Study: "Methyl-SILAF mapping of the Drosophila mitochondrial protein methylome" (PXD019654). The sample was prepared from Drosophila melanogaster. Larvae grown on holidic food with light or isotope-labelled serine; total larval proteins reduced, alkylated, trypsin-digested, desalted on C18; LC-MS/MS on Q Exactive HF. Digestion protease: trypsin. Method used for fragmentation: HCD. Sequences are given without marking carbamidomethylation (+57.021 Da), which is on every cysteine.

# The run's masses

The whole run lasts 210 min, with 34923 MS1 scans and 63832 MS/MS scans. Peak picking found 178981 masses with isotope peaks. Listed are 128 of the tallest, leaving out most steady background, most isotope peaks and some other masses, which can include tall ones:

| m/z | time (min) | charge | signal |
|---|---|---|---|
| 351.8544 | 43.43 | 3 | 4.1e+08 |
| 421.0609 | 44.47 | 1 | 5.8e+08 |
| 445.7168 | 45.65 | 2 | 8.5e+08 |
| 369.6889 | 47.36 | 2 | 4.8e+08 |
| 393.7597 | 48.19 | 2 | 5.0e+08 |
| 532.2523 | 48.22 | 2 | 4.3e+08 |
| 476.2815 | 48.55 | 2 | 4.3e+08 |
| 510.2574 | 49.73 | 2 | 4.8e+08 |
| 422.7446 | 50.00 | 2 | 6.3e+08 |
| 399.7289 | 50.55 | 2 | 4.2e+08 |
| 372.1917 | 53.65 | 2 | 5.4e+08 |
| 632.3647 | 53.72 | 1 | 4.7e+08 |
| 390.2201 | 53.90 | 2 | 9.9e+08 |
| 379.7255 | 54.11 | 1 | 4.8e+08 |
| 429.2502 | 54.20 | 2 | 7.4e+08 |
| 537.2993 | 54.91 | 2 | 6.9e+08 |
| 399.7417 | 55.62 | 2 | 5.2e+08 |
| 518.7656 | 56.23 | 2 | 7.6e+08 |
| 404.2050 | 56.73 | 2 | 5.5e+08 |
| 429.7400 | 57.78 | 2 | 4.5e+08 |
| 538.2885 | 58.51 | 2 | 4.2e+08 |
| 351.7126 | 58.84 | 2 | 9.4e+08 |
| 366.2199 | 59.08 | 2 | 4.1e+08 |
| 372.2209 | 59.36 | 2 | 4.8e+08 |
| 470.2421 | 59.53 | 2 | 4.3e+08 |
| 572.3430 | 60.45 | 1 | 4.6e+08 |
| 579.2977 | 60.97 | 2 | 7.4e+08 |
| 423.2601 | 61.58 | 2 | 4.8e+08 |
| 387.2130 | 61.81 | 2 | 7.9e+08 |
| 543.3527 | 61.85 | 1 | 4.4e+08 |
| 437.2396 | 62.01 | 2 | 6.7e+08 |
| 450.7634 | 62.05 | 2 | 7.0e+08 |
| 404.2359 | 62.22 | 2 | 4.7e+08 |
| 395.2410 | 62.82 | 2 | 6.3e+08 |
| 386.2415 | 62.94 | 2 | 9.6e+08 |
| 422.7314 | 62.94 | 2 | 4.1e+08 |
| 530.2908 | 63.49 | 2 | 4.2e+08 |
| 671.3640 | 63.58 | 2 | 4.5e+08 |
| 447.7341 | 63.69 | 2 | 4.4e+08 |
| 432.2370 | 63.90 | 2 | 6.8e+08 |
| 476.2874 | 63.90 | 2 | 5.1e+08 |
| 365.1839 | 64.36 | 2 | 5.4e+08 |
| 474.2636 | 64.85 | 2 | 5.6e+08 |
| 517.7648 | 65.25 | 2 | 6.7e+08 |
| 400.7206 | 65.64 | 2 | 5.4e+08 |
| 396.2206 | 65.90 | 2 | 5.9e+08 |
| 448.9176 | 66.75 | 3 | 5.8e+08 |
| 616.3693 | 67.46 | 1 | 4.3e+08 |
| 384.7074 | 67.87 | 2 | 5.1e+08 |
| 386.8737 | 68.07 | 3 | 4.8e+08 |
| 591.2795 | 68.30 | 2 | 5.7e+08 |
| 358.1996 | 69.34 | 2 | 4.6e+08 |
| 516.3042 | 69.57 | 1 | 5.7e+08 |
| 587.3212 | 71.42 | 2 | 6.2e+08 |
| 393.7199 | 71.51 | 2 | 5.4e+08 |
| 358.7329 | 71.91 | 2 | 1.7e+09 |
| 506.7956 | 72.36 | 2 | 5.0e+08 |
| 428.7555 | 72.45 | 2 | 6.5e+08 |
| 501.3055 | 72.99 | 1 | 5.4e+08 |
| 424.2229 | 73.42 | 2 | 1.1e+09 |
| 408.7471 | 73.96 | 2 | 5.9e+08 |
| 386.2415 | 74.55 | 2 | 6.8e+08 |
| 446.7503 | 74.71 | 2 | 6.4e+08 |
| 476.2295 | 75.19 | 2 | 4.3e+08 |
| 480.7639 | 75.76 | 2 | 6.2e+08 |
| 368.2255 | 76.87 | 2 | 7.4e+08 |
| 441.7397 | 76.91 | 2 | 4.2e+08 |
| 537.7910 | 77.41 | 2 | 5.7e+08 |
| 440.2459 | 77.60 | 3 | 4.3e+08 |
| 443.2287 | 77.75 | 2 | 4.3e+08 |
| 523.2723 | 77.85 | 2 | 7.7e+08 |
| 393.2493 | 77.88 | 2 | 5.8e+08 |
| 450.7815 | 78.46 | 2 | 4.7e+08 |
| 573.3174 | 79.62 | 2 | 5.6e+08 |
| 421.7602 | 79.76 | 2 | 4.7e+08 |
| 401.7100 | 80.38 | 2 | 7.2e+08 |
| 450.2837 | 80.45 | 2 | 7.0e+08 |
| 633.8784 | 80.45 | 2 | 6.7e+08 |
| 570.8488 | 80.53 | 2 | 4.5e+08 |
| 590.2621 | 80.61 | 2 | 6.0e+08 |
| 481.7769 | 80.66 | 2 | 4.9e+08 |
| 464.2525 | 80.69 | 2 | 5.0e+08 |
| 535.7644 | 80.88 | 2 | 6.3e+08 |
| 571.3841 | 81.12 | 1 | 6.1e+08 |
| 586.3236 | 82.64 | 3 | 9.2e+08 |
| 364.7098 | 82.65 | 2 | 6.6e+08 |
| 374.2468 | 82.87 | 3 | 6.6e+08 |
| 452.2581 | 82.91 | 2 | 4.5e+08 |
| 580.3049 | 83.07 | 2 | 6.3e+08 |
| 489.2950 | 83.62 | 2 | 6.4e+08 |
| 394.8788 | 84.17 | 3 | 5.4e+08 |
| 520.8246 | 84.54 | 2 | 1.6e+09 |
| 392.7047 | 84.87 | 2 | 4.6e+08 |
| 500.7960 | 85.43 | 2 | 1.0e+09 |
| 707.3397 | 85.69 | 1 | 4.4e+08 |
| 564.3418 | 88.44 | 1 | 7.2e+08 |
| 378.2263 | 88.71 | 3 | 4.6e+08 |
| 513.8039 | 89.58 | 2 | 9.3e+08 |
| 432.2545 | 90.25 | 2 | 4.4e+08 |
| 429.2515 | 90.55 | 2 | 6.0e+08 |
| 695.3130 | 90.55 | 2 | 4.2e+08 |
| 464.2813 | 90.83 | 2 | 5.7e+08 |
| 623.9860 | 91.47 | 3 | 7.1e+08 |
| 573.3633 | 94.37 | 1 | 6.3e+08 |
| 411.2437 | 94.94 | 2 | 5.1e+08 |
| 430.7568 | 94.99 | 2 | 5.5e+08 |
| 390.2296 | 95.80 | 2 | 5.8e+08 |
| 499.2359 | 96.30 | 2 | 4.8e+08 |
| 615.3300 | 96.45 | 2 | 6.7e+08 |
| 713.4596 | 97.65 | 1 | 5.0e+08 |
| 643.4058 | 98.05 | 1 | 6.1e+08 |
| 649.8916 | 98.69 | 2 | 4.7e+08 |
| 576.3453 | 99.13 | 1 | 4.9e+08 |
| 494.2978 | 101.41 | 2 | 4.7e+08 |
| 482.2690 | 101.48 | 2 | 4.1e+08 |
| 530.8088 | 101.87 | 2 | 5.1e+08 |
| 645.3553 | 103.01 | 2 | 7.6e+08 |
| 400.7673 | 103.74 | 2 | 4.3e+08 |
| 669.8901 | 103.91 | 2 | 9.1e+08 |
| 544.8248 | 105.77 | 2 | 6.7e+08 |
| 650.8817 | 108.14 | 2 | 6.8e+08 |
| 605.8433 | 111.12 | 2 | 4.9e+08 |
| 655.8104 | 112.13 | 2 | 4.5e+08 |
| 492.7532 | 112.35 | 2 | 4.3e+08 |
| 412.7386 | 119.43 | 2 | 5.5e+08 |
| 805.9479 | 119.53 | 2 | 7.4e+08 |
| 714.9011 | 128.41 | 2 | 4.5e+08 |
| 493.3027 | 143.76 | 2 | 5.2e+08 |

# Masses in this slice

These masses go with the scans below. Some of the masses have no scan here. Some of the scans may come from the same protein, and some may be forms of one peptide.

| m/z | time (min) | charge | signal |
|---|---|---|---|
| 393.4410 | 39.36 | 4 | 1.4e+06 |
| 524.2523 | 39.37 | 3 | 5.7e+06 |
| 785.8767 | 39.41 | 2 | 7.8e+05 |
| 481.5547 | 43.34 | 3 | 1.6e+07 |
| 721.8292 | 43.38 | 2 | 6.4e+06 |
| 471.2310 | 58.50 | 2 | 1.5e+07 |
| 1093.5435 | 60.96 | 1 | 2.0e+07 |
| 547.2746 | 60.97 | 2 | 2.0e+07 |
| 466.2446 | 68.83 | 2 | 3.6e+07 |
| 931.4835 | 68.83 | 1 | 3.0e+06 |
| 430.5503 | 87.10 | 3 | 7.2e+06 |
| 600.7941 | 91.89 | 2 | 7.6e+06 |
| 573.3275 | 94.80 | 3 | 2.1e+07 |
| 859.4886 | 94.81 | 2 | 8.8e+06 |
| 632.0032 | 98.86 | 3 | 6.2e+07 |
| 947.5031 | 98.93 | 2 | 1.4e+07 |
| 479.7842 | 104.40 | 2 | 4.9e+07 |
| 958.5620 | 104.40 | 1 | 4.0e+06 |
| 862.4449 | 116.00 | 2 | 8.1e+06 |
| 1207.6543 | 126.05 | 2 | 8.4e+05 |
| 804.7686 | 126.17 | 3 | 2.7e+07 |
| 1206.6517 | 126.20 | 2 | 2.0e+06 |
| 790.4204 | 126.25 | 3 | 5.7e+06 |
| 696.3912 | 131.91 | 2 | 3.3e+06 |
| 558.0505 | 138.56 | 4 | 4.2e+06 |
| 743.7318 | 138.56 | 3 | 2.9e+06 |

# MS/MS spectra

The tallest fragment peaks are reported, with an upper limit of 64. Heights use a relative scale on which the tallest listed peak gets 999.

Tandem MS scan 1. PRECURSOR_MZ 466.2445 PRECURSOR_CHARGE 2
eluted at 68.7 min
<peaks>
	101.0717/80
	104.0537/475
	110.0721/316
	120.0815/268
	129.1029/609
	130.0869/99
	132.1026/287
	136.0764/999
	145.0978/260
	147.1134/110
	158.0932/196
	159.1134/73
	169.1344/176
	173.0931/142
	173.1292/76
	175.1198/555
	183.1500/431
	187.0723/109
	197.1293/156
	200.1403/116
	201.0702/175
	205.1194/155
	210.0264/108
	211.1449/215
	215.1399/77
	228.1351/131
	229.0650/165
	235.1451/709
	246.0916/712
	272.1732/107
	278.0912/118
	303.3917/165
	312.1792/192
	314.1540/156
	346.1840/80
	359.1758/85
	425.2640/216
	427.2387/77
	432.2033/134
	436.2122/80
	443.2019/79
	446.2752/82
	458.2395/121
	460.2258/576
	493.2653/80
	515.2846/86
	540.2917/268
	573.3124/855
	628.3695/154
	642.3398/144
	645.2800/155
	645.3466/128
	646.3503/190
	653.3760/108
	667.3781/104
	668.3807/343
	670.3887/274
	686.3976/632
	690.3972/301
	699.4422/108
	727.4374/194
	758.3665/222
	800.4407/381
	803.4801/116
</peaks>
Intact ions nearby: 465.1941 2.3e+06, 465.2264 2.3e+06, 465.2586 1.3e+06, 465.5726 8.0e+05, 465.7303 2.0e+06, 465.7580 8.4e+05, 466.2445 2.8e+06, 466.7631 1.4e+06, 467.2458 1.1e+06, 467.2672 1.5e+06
Annotated peaks:
ion	m/z
immonium M	104.05
y1-NH3+	158.09
y1+	175.12
b2-NH3+	229.07
b2+	246.09
y3+	346.18
b3+	359.18
y4-NH3+	443.20
y4+	460.23
y5+	573.31
y6+	686.40
y7+	800.44
Match: MNILNNGR
Probability correct: 0.99
Protein: Very long-chain specific acyl-CoA dehydrogenase, mitochondrial (CG7461-RB, C9QPI7)

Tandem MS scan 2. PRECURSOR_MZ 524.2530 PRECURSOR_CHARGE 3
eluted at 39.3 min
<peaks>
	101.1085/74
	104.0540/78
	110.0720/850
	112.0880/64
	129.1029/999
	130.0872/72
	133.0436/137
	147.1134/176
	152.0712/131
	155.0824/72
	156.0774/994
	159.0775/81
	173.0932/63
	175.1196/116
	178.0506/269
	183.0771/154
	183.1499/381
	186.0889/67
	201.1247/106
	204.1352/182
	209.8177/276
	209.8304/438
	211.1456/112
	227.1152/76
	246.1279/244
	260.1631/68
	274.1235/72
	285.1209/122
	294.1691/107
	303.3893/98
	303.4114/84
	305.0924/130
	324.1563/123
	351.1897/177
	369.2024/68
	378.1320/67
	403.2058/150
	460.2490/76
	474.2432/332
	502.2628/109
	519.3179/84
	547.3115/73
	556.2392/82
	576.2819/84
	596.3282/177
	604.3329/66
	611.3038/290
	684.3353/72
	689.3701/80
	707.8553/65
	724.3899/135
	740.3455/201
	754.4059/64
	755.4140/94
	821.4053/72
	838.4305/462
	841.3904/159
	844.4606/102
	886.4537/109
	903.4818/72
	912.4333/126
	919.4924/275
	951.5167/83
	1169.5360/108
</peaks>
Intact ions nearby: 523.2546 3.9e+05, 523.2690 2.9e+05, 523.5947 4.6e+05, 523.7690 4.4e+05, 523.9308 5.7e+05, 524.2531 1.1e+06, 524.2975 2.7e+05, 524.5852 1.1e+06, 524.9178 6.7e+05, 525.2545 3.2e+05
Annotated peaks:
ion	m/z
a1+	101.11
immonium H	110.07
immonium R-NH3	112.09
immonium C(cam)	133.04
y1+	175.12
y3+	403.21
y4+	474.24
y5+	611.30
y6+	740.35
y7+	841.39
y8+	912.43
y10+	1169.54
Match: KCIEQATEHANNR
Probability correct: 0.99
Protein: Very long-chain specific acyl-CoA dehydrogenase, mitochondrial (CG7461-RB, C9QPI7)

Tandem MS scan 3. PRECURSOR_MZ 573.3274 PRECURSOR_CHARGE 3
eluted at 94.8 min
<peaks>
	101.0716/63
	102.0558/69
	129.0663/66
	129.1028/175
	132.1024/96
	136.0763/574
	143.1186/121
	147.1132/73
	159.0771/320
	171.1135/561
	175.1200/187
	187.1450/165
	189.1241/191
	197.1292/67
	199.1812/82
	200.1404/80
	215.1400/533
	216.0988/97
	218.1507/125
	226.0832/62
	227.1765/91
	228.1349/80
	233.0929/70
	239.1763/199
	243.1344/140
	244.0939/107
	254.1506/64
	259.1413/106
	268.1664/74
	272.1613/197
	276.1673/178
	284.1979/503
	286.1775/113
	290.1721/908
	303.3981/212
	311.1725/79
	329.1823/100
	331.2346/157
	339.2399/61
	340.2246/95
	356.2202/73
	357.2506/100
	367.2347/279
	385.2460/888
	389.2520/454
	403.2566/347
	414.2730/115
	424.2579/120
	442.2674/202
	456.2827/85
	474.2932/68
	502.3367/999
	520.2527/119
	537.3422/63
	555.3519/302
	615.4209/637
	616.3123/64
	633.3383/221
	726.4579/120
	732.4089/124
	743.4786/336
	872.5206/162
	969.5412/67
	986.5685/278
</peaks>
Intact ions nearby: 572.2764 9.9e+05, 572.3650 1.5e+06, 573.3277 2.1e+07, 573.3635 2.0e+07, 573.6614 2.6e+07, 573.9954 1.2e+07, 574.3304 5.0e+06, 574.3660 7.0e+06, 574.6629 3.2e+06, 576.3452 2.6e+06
Annotated peaks:
ion	m/z
immonium Q	101.07
immonium E	102.06
immonium Y	136.08
y1+	175.12
y2-NH3+	259.14
y2+	276.17
y3+	389.25
y4+	502.34
b4+	520.25
y5+	615.42
b5-NH3+	616.31
b5+	633.34
y6-NH3+	726.46
b6+	732.41
y6+	743.48
y7+	872.52
y8-NH3+	969.54
y8+	986.57
Match: YNKNIVNEQILLTR
Probability correct: 0.99
Protein: Very long-chain specific acyl-CoA dehydrogenase, mitochondrial (CG7461-RB, C9QPI7)

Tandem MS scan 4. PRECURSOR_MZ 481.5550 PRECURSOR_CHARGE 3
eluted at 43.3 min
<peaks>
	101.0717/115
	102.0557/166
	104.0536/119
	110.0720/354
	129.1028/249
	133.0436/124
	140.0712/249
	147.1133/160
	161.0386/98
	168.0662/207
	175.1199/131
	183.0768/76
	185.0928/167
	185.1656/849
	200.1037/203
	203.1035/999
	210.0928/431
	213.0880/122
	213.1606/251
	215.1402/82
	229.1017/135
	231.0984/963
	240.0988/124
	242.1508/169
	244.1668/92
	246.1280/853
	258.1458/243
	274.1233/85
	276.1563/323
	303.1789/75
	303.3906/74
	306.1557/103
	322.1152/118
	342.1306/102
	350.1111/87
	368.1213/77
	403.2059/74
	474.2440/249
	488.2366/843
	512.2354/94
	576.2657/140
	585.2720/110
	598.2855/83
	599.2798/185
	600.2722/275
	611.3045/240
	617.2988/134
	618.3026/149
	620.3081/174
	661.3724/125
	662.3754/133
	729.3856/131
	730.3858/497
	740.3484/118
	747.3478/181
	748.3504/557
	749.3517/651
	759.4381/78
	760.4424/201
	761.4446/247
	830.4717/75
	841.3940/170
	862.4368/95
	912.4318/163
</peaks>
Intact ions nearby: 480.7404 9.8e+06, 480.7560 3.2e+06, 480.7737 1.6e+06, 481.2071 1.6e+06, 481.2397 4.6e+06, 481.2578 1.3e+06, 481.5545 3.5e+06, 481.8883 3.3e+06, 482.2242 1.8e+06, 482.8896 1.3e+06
Relative to scan 2, the neutral mass is about 128.09 Da lighter. The peaks in common include scan 2's y1+, y3+, y4+, y5+, y6+, y7+ and y8+.
Annotated peaks:
ion	m/z
immonium Q	101.07
immonium E	102.06
immonium H	110.07
a1+	133.04
y1+	175.12
a2+	246.13
b2+	274.12
y5++	306.16
y3+	403.21
y4+	474.24
y9-NH3++	512.24
y10-H2O++	576.27
y10++	585.27
y5+	611.30
y6+	740.35
y7+	841.39
y8+	912.43
Match: CIEQATEHANNR
Probability correct: 0.99
Protein: Very long-chain specific acyl-CoA dehydrogenase, mitochondrial (CG7461-RB, C9QPI7)

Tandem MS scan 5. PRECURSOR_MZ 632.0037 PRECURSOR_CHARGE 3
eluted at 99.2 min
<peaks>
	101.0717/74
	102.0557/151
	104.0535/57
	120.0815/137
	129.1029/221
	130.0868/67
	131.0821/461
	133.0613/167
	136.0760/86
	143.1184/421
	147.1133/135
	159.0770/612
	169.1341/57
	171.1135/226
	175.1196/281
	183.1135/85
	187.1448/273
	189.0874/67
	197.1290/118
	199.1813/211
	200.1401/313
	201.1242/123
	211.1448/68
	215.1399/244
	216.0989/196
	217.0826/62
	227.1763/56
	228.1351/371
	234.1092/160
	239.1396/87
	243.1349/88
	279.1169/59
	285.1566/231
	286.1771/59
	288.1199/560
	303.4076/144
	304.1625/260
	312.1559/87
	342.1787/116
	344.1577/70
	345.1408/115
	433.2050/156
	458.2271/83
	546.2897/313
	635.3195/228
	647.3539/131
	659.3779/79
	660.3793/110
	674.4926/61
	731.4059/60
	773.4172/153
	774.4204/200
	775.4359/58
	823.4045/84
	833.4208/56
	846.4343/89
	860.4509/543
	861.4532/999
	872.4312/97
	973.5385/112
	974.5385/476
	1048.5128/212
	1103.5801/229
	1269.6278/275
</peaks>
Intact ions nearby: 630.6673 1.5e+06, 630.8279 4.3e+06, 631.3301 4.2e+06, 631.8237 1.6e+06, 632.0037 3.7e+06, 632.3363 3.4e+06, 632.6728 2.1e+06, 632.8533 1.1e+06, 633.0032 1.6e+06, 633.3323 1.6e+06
Annotated peaks:
ion	m/z
immonium Q	101.07
immonium E	102.06
immonium M	104.05
y1-H2O+	129.10
y1-NH3+	130.09
a2+	143.12
y1+	147.11
b2+	171.11
b3+	285.16
y11++	635.32
y7+	872.43
y11+	1269.63
Match: AVNLNLPTAQHELNMTK
Probability correct: 0.90
Protein: Very long-chain specific acyl-CoA dehydrogenase, mitochondrial (CG7461-RB, C9QPI7)

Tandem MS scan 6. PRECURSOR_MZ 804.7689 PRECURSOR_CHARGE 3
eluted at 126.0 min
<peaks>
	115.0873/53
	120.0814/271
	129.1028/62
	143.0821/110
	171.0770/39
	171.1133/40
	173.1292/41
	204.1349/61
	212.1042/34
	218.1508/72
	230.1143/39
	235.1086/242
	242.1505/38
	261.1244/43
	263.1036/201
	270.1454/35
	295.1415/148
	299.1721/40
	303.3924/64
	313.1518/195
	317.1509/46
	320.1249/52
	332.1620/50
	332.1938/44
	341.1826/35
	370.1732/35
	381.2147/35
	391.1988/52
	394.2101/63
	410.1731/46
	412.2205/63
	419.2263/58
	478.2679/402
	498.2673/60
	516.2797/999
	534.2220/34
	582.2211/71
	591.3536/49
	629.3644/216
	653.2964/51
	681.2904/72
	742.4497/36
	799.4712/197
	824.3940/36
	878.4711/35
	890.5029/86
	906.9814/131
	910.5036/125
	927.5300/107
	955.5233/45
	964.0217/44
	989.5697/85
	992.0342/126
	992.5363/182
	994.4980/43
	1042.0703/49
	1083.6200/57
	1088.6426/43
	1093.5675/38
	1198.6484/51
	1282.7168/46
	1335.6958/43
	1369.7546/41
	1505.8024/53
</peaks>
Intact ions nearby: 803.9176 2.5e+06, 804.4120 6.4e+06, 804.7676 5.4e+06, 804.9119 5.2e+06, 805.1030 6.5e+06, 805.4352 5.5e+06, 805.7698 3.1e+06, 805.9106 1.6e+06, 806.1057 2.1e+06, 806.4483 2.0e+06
Annotated peaks:
ion	m/z
a2+	115.09
y1-H2O+	129.10
b2+	143.08
b3-H2O+	212.10
y2+	218.15
b3+	230.11
b4-H2O+	313.15
int(PYA)	332.16
y3+	381.21
b5-H2O+	412.22
y4+	478.27
y5+	591.35
y17++	878.47
y8+	890.50
y18++	906.98
y9+	989.57
y20++	992.03
y20++ iso1	992.54
y10+	1088.64
y12+	1282.72
y13+	1369.75
Match: AASTVGLGGTDLSGHVVGELLPYAK
Probability correct: 0.99
Protein: Very long-chain specific acyl-CoA dehydrogenase, mitochondrial (CG7461-RB, C9QPI7)
Looks chimeric with: DFFDGVQGIIPSQGK/2 at m/z 804.41, with y2+ 204.13, b2+ 263.10, y3+ 332.19, b3+ 410.17, y4+ 419.23, y5+ 516.28, b5+ 582.22, y6+ 629.36, b6+ 681.29, y7+ 742.45, y8+ 799.47, y9+ 927.53, y11+ 1083.62, y12+ 1198.65

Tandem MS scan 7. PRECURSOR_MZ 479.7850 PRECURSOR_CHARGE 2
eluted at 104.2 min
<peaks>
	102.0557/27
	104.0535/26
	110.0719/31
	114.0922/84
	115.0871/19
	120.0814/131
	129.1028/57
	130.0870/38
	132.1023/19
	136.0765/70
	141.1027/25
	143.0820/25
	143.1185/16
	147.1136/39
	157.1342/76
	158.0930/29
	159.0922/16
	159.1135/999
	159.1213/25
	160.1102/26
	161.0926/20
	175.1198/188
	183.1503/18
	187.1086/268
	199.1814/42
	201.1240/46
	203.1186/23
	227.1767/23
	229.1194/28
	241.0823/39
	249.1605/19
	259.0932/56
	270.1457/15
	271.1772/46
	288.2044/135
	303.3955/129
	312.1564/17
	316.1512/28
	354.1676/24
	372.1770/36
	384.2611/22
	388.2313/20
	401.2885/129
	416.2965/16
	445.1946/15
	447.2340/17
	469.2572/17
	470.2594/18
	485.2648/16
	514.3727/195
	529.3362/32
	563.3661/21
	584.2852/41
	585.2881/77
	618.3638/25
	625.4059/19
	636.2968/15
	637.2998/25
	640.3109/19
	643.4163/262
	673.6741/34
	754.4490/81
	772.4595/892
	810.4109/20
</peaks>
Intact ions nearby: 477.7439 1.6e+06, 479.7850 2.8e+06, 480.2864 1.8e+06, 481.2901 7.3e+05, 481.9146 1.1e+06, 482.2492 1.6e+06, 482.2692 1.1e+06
Annotated peaks:
ion	m/z
immonium E	102.06
y1-NH3+	158.09
a2+	159.11
y1+	175.12
b2+	187.11
int(LL-CO)	199.18
int(VE-CO)	201.12
int(LL)	227.18
int(VE)	229.12
int(EE-H2O)	241.08
int(EE)	259.09
y2-NH3+	271.18
y2+	288.20
b3+	316.15
int(EEL-H2O)	354.17
int(EEL)	372.18
y3-NH3+	384.26
y3+	401.29
b4+	445.19
int(EELL)	485.26
y4+	514.37
y5-H2O+	625.41
y5+	643.42
y6-H2O+	754.45
y6+	772.46
Match: SVEELLLR
Probability correct: 0.99
Protein: Very long-chain specific acyl-CoA dehydrogenase, mitochondrial (CG7461-RB, C9QPI7)

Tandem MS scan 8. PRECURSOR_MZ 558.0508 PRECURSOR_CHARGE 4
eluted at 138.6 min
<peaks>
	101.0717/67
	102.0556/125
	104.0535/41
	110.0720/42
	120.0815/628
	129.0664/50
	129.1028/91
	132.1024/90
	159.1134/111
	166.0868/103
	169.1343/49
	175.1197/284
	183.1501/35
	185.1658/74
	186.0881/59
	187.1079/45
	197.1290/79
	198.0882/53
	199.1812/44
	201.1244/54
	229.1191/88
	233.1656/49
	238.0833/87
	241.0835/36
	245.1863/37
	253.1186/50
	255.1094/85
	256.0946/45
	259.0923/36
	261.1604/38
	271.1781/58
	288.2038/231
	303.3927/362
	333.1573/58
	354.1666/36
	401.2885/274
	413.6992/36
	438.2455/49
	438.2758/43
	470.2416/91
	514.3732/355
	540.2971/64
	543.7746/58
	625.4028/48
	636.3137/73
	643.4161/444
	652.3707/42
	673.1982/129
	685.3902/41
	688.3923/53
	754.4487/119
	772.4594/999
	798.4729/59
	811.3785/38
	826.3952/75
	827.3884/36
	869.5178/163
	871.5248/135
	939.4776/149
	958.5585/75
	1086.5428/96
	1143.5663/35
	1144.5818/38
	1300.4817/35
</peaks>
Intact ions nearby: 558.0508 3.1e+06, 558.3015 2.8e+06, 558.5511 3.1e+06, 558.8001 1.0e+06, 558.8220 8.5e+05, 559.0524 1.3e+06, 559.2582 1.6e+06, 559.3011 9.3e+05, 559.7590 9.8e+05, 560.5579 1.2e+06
Against scan 7, the neutral mass is about 1270.62 Da heavier. Shared peaks include that scan's y1+, y2+, y3+, y4+, y5+ and y6+.
Annotated peaks:
ion	m/z
immonium Q	101.07
immonium E	102.06
immonium H	110.07
immonium F	120.08
int(SV-CO)	159.11
y1+	175.12
int(GQ)	186.09
int(SV)	187.11
int(ID-CO)	201.12
int(ID)	229.12
int(LF-CO)	233.17
int(EE-H2O)	241.08
int(EE)	259.09
int(LF)	261.16
y2-NH3+	271.18
y2+	288.20
int(FGQ)	333.16
y3+	401.29
b7++	413.70
b4+	438.25
b8++	470.24
y4+	514.37
b9++	543.77
y5-H2O+	625.40
b11++	636.31
y5+	643.42
y6-H2O+	754.45
y6+	772.46
b7+	826.40
y7+	871.52
b8+	939.48
y8+	958.56
b9+	1086.54
b10+	1143.57
Match: KTAHCIDLFGQSVEELLLR
Probability correct: 0.99
Protein: Very long-chain specific acyl-CoA dehydrogenase, mitochondrial (CG7461-RB, C9QPI7)

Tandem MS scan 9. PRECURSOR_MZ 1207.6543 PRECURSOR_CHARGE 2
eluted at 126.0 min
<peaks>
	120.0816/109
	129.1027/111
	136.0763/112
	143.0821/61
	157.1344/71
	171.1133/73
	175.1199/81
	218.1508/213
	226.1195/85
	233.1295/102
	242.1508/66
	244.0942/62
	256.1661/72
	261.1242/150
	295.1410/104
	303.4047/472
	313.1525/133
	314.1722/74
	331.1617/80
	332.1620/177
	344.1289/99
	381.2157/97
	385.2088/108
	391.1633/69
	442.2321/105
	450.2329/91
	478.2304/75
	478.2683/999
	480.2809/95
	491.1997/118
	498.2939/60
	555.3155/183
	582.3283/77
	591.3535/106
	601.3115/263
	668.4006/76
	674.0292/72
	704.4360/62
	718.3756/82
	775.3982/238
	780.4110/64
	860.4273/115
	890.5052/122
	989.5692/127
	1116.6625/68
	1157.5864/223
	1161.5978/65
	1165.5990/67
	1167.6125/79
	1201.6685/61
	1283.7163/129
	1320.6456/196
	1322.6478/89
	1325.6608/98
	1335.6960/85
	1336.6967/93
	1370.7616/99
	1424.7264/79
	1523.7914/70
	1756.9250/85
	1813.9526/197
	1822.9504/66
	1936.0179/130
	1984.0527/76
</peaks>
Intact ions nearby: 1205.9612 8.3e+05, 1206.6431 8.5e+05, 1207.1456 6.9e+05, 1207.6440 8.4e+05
Annotated peaks:
ion	m/z
y1-H2O+	129.10
immonium Y	136.08
b2+	143.08
y2+	218.15
int(VVG)	256.17
b4-H2O+	313.15
b4+	331.16
int(PYA)	332.16
y3+	381.22
int(VVGE)	385.21
y4+	478.27
b7-H2O+	582.33
y5+	591.35
y6+	704.44
y8+	890.51
y9+	989.57
Match: AASTVGLGGTDLSGHVVGELLPYAK at M+2
Probability correct: 0.90
Protein: Very long-chain specific acyl-CoA dehydrogenase, mitochondrial (CG7461-RB, C9QPI7)

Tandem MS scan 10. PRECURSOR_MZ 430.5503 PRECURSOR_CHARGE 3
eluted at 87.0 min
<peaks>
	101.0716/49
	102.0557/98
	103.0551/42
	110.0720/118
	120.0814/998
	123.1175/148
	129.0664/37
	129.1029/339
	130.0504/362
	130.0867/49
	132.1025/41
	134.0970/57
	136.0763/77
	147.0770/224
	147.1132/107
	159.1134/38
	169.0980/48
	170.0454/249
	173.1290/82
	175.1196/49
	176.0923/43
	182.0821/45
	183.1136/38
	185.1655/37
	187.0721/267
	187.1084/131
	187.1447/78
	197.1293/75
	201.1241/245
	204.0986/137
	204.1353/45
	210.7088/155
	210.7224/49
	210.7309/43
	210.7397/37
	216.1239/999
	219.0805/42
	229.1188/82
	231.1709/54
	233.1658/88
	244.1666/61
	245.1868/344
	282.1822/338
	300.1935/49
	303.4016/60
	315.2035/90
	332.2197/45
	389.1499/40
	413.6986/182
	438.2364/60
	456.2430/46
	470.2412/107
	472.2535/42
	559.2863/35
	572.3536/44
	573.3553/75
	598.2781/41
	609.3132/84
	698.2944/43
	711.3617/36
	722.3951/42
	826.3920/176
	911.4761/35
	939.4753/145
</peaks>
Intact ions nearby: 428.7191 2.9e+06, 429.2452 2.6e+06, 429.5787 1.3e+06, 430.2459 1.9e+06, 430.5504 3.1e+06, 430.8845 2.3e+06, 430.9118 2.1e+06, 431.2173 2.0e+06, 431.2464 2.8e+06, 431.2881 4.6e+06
Relative to scan 8, this peptide measures about 939.55 Da lighter. Shared peaks include that scan's b7+, b7++, b8+ and b8++.
Annotated peaks:
ion	m/z
immonium Q	101.07
immonium H	110.07
immonium F	120.08
y1-H2O+	129.07
y1-NH3+	130.05
y1+	147.08
y2-NH3+	187.07
y2+	204.10
int(CID)	389.15
b7++	413.70
b8++	470.24
b5+	598.28
b6+	711.36
b7+	826.39
a8+	911.48
b8+	939.48
Match: KTAHCIDLFGQ
Probability correct: 0.99
Protein: Very long-chain specific acyl-CoA dehydrogenase, mitochondrial (CG7461-RB, C9QPI7)

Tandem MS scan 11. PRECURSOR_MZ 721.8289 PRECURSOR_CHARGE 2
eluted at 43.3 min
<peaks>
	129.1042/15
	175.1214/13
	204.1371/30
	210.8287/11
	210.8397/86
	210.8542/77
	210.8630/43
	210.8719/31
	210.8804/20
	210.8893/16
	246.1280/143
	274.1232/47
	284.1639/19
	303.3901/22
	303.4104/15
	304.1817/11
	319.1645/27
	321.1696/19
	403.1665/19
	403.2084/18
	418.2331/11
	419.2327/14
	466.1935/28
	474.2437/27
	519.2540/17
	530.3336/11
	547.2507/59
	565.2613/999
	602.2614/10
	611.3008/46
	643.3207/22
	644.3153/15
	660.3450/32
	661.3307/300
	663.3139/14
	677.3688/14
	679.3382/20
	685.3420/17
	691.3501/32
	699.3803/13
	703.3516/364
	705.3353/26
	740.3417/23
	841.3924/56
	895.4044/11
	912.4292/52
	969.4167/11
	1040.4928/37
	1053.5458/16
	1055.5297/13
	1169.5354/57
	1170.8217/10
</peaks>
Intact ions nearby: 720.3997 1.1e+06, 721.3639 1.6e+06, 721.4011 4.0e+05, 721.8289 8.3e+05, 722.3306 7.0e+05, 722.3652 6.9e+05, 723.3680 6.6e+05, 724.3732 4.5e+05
Same neutral mass as scan 4, in a different charge state and at about the same time. The peaks in common include scan 4's b2+, y1+, y3+, y4+, y5+, y6+, y7+ and y8+.
Annotated peaks:
ion	m/z
y1+	175.12
a2+	246.13
b2+	274.12
b3+	403.17
y3+	403.21
y4+	474.24
b5+	602.26
y5+	611.30
y6+	740.34
y7+	841.39
y8-NH3+	895.40
y8+	912.43
b8+	969.42
y9+	1040.49
y10+	1169.54
Match: CIEQATEHANNR
Probability correct: 0.99
Protein: Very long-chain specific acyl-CoA dehydrogenase, mitochondrial (CG7461-RB, C9QPI7)

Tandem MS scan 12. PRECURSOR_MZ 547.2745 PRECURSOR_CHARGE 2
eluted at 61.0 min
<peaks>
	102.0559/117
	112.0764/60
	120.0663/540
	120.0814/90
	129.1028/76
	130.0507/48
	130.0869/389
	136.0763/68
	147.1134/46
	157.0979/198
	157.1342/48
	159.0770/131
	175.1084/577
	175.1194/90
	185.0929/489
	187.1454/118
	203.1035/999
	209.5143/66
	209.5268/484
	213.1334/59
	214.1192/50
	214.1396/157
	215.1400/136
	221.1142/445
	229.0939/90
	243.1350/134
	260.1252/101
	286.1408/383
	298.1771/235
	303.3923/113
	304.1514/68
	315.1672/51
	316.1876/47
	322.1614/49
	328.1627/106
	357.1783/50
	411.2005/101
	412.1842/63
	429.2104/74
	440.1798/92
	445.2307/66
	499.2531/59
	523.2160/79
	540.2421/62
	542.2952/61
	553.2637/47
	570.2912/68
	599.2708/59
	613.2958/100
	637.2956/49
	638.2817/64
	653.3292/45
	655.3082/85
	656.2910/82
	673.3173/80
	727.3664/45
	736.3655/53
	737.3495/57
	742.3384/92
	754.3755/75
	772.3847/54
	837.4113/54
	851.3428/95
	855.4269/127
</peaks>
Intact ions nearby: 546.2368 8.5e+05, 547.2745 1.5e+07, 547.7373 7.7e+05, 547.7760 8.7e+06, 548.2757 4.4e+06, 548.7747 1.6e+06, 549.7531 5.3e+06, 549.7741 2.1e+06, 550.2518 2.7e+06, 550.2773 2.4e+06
Annotated peaks:
ion	m/z
y1-H2O+	102.06
y1+	120.07
int(GV-CO)	129.10
int(GV)	157.10
a2+	175.11
b2-H2O+	185.09
int(TL-CO)	187.15
b2+	203.10
int(GGV)	214.12
int(TL)	215.14
y2+	221.11
int(NGG)	229.09
int(LE)	243.14
b3-H2O+	298.18
y3-H2O+	304.15
int(GGVT)	315.17
b3+	316.19
y3+	322.16
int(NGGV)	328.16
int(LEN)	357.18
b4+	445.23
b6-NH3+	599.27
b7-H2O+	655.31
b7-NH3+	656.29
b7+	673.32
b8-H2O+	754.38
b8+	772.38
b9-H2O+	855.43
Match: TTLENGGVTTT
Probability correct: 0.99
Protein: Very long-chain specific acyl-CoA dehydrogenase, mitochondrial (CG7461-RB, C9QPI7)

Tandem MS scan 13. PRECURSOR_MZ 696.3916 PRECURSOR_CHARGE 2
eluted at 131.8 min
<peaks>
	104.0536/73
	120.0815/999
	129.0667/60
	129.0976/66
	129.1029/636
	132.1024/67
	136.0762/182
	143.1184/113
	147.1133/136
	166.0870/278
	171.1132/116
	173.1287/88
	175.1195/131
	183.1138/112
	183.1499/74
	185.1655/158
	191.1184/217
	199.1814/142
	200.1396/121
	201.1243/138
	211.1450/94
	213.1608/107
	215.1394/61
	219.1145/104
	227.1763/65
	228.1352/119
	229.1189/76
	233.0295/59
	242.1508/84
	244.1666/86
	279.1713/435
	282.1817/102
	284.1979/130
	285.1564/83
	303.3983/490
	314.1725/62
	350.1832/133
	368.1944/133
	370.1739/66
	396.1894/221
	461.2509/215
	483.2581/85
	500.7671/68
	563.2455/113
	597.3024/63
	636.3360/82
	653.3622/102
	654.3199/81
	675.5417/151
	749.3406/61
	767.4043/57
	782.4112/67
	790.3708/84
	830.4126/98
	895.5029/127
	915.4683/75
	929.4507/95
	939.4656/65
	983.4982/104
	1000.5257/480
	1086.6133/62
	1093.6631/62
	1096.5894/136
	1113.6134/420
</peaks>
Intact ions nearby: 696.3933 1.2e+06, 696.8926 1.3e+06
Annotated peaks:
ion	m/z
immonium F	120.08
y1+	166.09
a2+	191.12
b2+	219.11
y2+	279.17
int(LGL)	284.20
int(NLG)	285.16
b7-NH3++	350.18
int(NPSA)	370.17
b4+	461.25
int(PSANL)	483.26
b10++	500.77
b8+	830.41
b10-NH3+	983.50
b10+	1000.53
b11-NH3+	1096.59
b11+	1113.61
Match: AFKNPSANLGLIF
Probability correct: 0.99
Protein: Very long-chain specific acyl-CoA dehydrogenase, mitochondrial (CG7461-RB, C9QPI7)

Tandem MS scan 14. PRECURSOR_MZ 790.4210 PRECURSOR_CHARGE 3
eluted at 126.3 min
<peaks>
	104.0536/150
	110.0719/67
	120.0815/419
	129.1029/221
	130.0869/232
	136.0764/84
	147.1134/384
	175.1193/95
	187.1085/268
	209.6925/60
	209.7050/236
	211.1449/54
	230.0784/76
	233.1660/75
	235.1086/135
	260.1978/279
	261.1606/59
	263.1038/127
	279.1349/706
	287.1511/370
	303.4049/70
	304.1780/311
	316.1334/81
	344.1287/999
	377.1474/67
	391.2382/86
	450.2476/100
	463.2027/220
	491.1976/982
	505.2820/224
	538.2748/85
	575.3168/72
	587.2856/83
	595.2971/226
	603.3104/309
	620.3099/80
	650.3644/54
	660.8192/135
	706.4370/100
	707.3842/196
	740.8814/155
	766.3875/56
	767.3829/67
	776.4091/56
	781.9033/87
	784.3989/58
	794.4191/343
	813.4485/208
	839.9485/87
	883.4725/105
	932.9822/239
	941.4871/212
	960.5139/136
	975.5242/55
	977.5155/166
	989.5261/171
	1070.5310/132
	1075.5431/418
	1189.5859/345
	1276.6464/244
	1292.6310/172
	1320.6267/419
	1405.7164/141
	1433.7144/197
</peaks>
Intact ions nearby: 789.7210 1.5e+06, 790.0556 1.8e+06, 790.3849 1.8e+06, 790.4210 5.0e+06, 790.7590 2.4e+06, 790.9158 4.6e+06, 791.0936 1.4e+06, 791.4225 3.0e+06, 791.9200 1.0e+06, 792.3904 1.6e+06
Annotated peaks:
ion	m/z
immonium H	110.07
immonium Y	136.08
y2+	279.13
b16++	740.88
b17-NH3++	781.90
b18++	839.95
b20++	932.98
b21++	989.53
Match: RAASTVGLGGTDLSGHVVGELLPY
Probability correct: 0.80
Other possibilities: another sequence or form (0.20)
Protein: Very long-chain specific acyl-CoA dehydrogenase, mitochondrial (CG7461-RB, C9QPI7), if the peptide is right

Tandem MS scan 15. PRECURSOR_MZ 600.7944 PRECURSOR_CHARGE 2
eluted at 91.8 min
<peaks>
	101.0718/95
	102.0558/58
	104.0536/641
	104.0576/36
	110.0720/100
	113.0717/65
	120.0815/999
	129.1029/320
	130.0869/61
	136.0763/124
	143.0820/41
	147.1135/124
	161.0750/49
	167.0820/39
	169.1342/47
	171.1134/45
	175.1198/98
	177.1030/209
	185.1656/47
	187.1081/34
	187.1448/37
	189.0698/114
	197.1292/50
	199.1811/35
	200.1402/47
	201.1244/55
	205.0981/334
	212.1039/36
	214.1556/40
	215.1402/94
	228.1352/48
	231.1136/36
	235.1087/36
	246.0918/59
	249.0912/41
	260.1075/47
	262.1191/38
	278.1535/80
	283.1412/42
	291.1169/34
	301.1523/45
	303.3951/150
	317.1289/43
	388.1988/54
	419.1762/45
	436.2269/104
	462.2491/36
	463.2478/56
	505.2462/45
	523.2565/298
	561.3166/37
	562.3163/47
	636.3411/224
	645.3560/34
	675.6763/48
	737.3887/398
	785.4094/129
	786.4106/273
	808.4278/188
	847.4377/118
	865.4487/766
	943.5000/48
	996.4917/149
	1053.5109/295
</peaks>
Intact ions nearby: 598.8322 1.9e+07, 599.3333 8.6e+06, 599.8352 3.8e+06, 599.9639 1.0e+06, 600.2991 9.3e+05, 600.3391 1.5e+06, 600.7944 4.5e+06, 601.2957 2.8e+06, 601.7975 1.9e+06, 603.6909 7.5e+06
Annotated peaks:
ion	m/z
immonium M	104.05
immonium F	120.08
y1-H2O+	129.10
y1-NH3+	130.09
y1+	147.11
int(GM-CO)	161.08
a2+	177.10
int(TL-CO)	187.14
int(GM)	189.07
int(TL-H2O)	197.13
int(LS)	201.12
b2+	205.10
int(TL)	215.14
int(GMG)	246.09
int(MGA)	260.11
y2+	278.15
int(GMGA)	317.13
y4+	436.23
y5-H2O+	505.25
y5+	523.26
y6+	636.34
y7+	737.39
y8+	808.43
y9-H2O+	847.44
y9+	865.45
y10+	996.49
y11+	1053.51
Match: FGMGATLSGTMK
Probability correct: 0.99
Protein: Very long-chain specific acyl-CoA dehydrogenase, mitochondrial (CG7461-RB, C9QPI7)

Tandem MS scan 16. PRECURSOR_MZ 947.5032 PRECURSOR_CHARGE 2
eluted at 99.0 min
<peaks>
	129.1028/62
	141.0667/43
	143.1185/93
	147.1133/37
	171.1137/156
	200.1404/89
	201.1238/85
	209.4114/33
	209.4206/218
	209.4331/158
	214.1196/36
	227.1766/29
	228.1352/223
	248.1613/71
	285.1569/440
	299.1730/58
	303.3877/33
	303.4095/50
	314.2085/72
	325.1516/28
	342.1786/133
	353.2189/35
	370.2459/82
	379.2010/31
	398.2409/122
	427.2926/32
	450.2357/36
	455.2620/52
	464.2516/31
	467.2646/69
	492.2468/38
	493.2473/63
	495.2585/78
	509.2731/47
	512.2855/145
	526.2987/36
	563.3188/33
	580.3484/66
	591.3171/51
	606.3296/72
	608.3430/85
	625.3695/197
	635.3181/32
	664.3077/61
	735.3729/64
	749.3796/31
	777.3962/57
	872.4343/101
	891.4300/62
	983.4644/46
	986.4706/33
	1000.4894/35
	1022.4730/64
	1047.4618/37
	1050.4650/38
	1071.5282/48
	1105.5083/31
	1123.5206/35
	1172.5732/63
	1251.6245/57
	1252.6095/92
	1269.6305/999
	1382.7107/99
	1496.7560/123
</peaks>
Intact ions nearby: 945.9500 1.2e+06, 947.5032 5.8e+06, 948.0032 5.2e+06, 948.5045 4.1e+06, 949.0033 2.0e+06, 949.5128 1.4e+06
Same neutral mass as scan 5, in a different charge state and at about the same time. Shared peaks include that scan's b2+, b3+, y1+, y7+, y11+ and y11++.
Annotated peaks:
ion	m/z
y1-H2O+	129.10
a2+	143.12
y1+	147.11
b2+	171.11
int(NL-CO)	200.14
int(VN)	214.12
int(NL)	228.14
y2+	248.16
b3+	285.16
int(NLN)	342.18
a4+	370.25
y3+	379.20
b4+	398.24
int(NLNL)	455.26
y4+	493.25
b5-NH3+	495.26
b5+	512.29
y5+	606.33
b6-NH3+	608.34
b6+	625.37
y11++	635.32
int(PTAQHE)	664.31
y6+	735.37
y7+	872.43
y8-NH3+	983.46
y8+	1000.49
y9+	1071.53
y10+	1172.57
y11-H2O+	1251.62
y11-NH3+	1252.61
y11+	1269.63
y12+	1382.71
y13+	1496.76
Match: AVNLNLPTAQHELNMTK
Probability correct: 0.99
Protein: Very long-chain specific acyl-CoA dehydrogenase, mitochondrial (CG7461-RB, C9QPI7)

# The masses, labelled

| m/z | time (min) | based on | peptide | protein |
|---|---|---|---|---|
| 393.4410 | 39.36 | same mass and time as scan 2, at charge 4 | KCIEQATEHANNR | Very long-chain specific acyl-CoA dehydrogenase, mitochondrial (C9QPI7) |
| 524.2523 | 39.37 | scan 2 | KCIEQATEHANNR | Very long-chain specific acyl-CoA dehydrogenase, mitochondrial (C9QPI7) |
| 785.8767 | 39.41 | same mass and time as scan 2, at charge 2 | KCIEQATEHANNR | Very long-chain specific acyl-CoA dehydrogenase, mitochondrial (C9QPI7) |
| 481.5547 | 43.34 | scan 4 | CIEQATEHANNR | Very long-chain specific acyl-CoA dehydrogenase, mitochondrial (C9QPI7) |
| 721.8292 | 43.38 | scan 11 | CIEQATEHANNR | Very long-chain specific acyl-CoA dehydrogenase, mitochondrial (C9QPI7) |
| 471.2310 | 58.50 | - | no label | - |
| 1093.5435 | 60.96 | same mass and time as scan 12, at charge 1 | TTLENGGVTTT | Very long-chain specific acyl-CoA dehydrogenase, mitochondrial (C9QPI7) |
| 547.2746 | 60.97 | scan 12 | TTLENGGVTTT | Very long-chain specific acyl-CoA dehydrogenase, mitochondrial (C9QPI7) |
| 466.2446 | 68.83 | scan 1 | MNILNNGR | Very long-chain specific acyl-CoA dehydrogenase, mitochondrial (C9QPI7) |
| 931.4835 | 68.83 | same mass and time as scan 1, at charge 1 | MNILNNGR | Very long-chain specific acyl-CoA dehydrogenase, mitochondrial (C9QPI7) |
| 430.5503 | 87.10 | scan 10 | KTAHCIDLFGQ | Very long-chain specific acyl-CoA dehydrogenase, mitochondrial (C9QPI7) |
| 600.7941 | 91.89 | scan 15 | FGMGATLSGTMK | Very long-chain specific acyl-CoA dehydrogenase, mitochondrial (C9QPI7) |
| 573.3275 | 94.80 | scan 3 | YNKNIVNEQILLTR | Very long-chain specific acyl-CoA dehydrogenase, mitochondrial (C9QPI7) |
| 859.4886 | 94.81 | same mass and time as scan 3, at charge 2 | YNKNIVNEQILLTR | Very long-chain specific acyl-CoA dehydrogenase, mitochondrial (C9QPI7) |
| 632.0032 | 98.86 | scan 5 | AVNLNLPTAQHELNMTK | Very long-chain specific acyl-CoA dehydrogenase, mitochondrial (C9QPI7) |
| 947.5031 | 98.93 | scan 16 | AVNLNLPTAQHELNMTK | Very long-chain specific acyl-CoA dehydrogenase, mitochondrial (C9QPI7) |
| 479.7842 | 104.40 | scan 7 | SVEELLLR | Very long-chain specific acyl-CoA dehydrogenase, mitochondrial (C9QPI7) |
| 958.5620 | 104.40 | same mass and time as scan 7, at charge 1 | SVEELLLR | Very long-chain specific acyl-CoA dehydrogenase, mitochondrial (C9QPI7) |
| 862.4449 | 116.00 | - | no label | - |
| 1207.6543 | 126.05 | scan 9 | AASTVGLGGTDLSGHVVGELLPYAK at M+2 | Very long-chain specific acyl-CoA dehydrogenase, mitochondrial (C9QPI7) |
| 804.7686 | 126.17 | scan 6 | AASTVGLGGTDLSGHVVGELLPYAK | Very long-chain specific acyl-CoA dehydrogenase, mitochondrial (C9QPI7) |
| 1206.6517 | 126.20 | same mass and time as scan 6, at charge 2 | AASTVGLGGTDLSGHVVGELLPYAK | Very long-chain specific acyl-CoA dehydrogenase, mitochondrial (C9QPI7) |
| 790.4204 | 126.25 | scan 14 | RAASTVGLGGTDLSGHVVGELLPY (uncertain) | Very long-chain specific acyl-CoA dehydrogenase, mitochondrial (C9QPI7), if the peptide is right |
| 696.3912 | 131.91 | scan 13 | AFKNPSANLGLIF | Very long-chain specific acyl-CoA dehydrogenase, mitochondrial (C9QPI7) |
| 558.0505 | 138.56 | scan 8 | KTAHCIDLFGQSVEELLLR | Very long-chain specific acyl-CoA dehydrogenase, mitochondrial (C9QPI7) |
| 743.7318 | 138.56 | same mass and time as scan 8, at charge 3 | KTAHCIDLFGQSVEELLLR | Very long-chain specific acyl-CoA dehydrogenase, mitochondrial (C9QPI7) |

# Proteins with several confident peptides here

- Scans 1, 2, 3, 4, 5, 6, 7, 8, 9, 10, 11, 12, 13, 15 and 16: 12 peptides of Very long-chain specific acyl-CoA dehydrogenase, mitochondrial (CG7461-RB, C9QPI7). These scans cover residues 324-356, 480-492, 499-556, 577-593 and 628-638 of its 644 residues. Scan 14 may belong here too.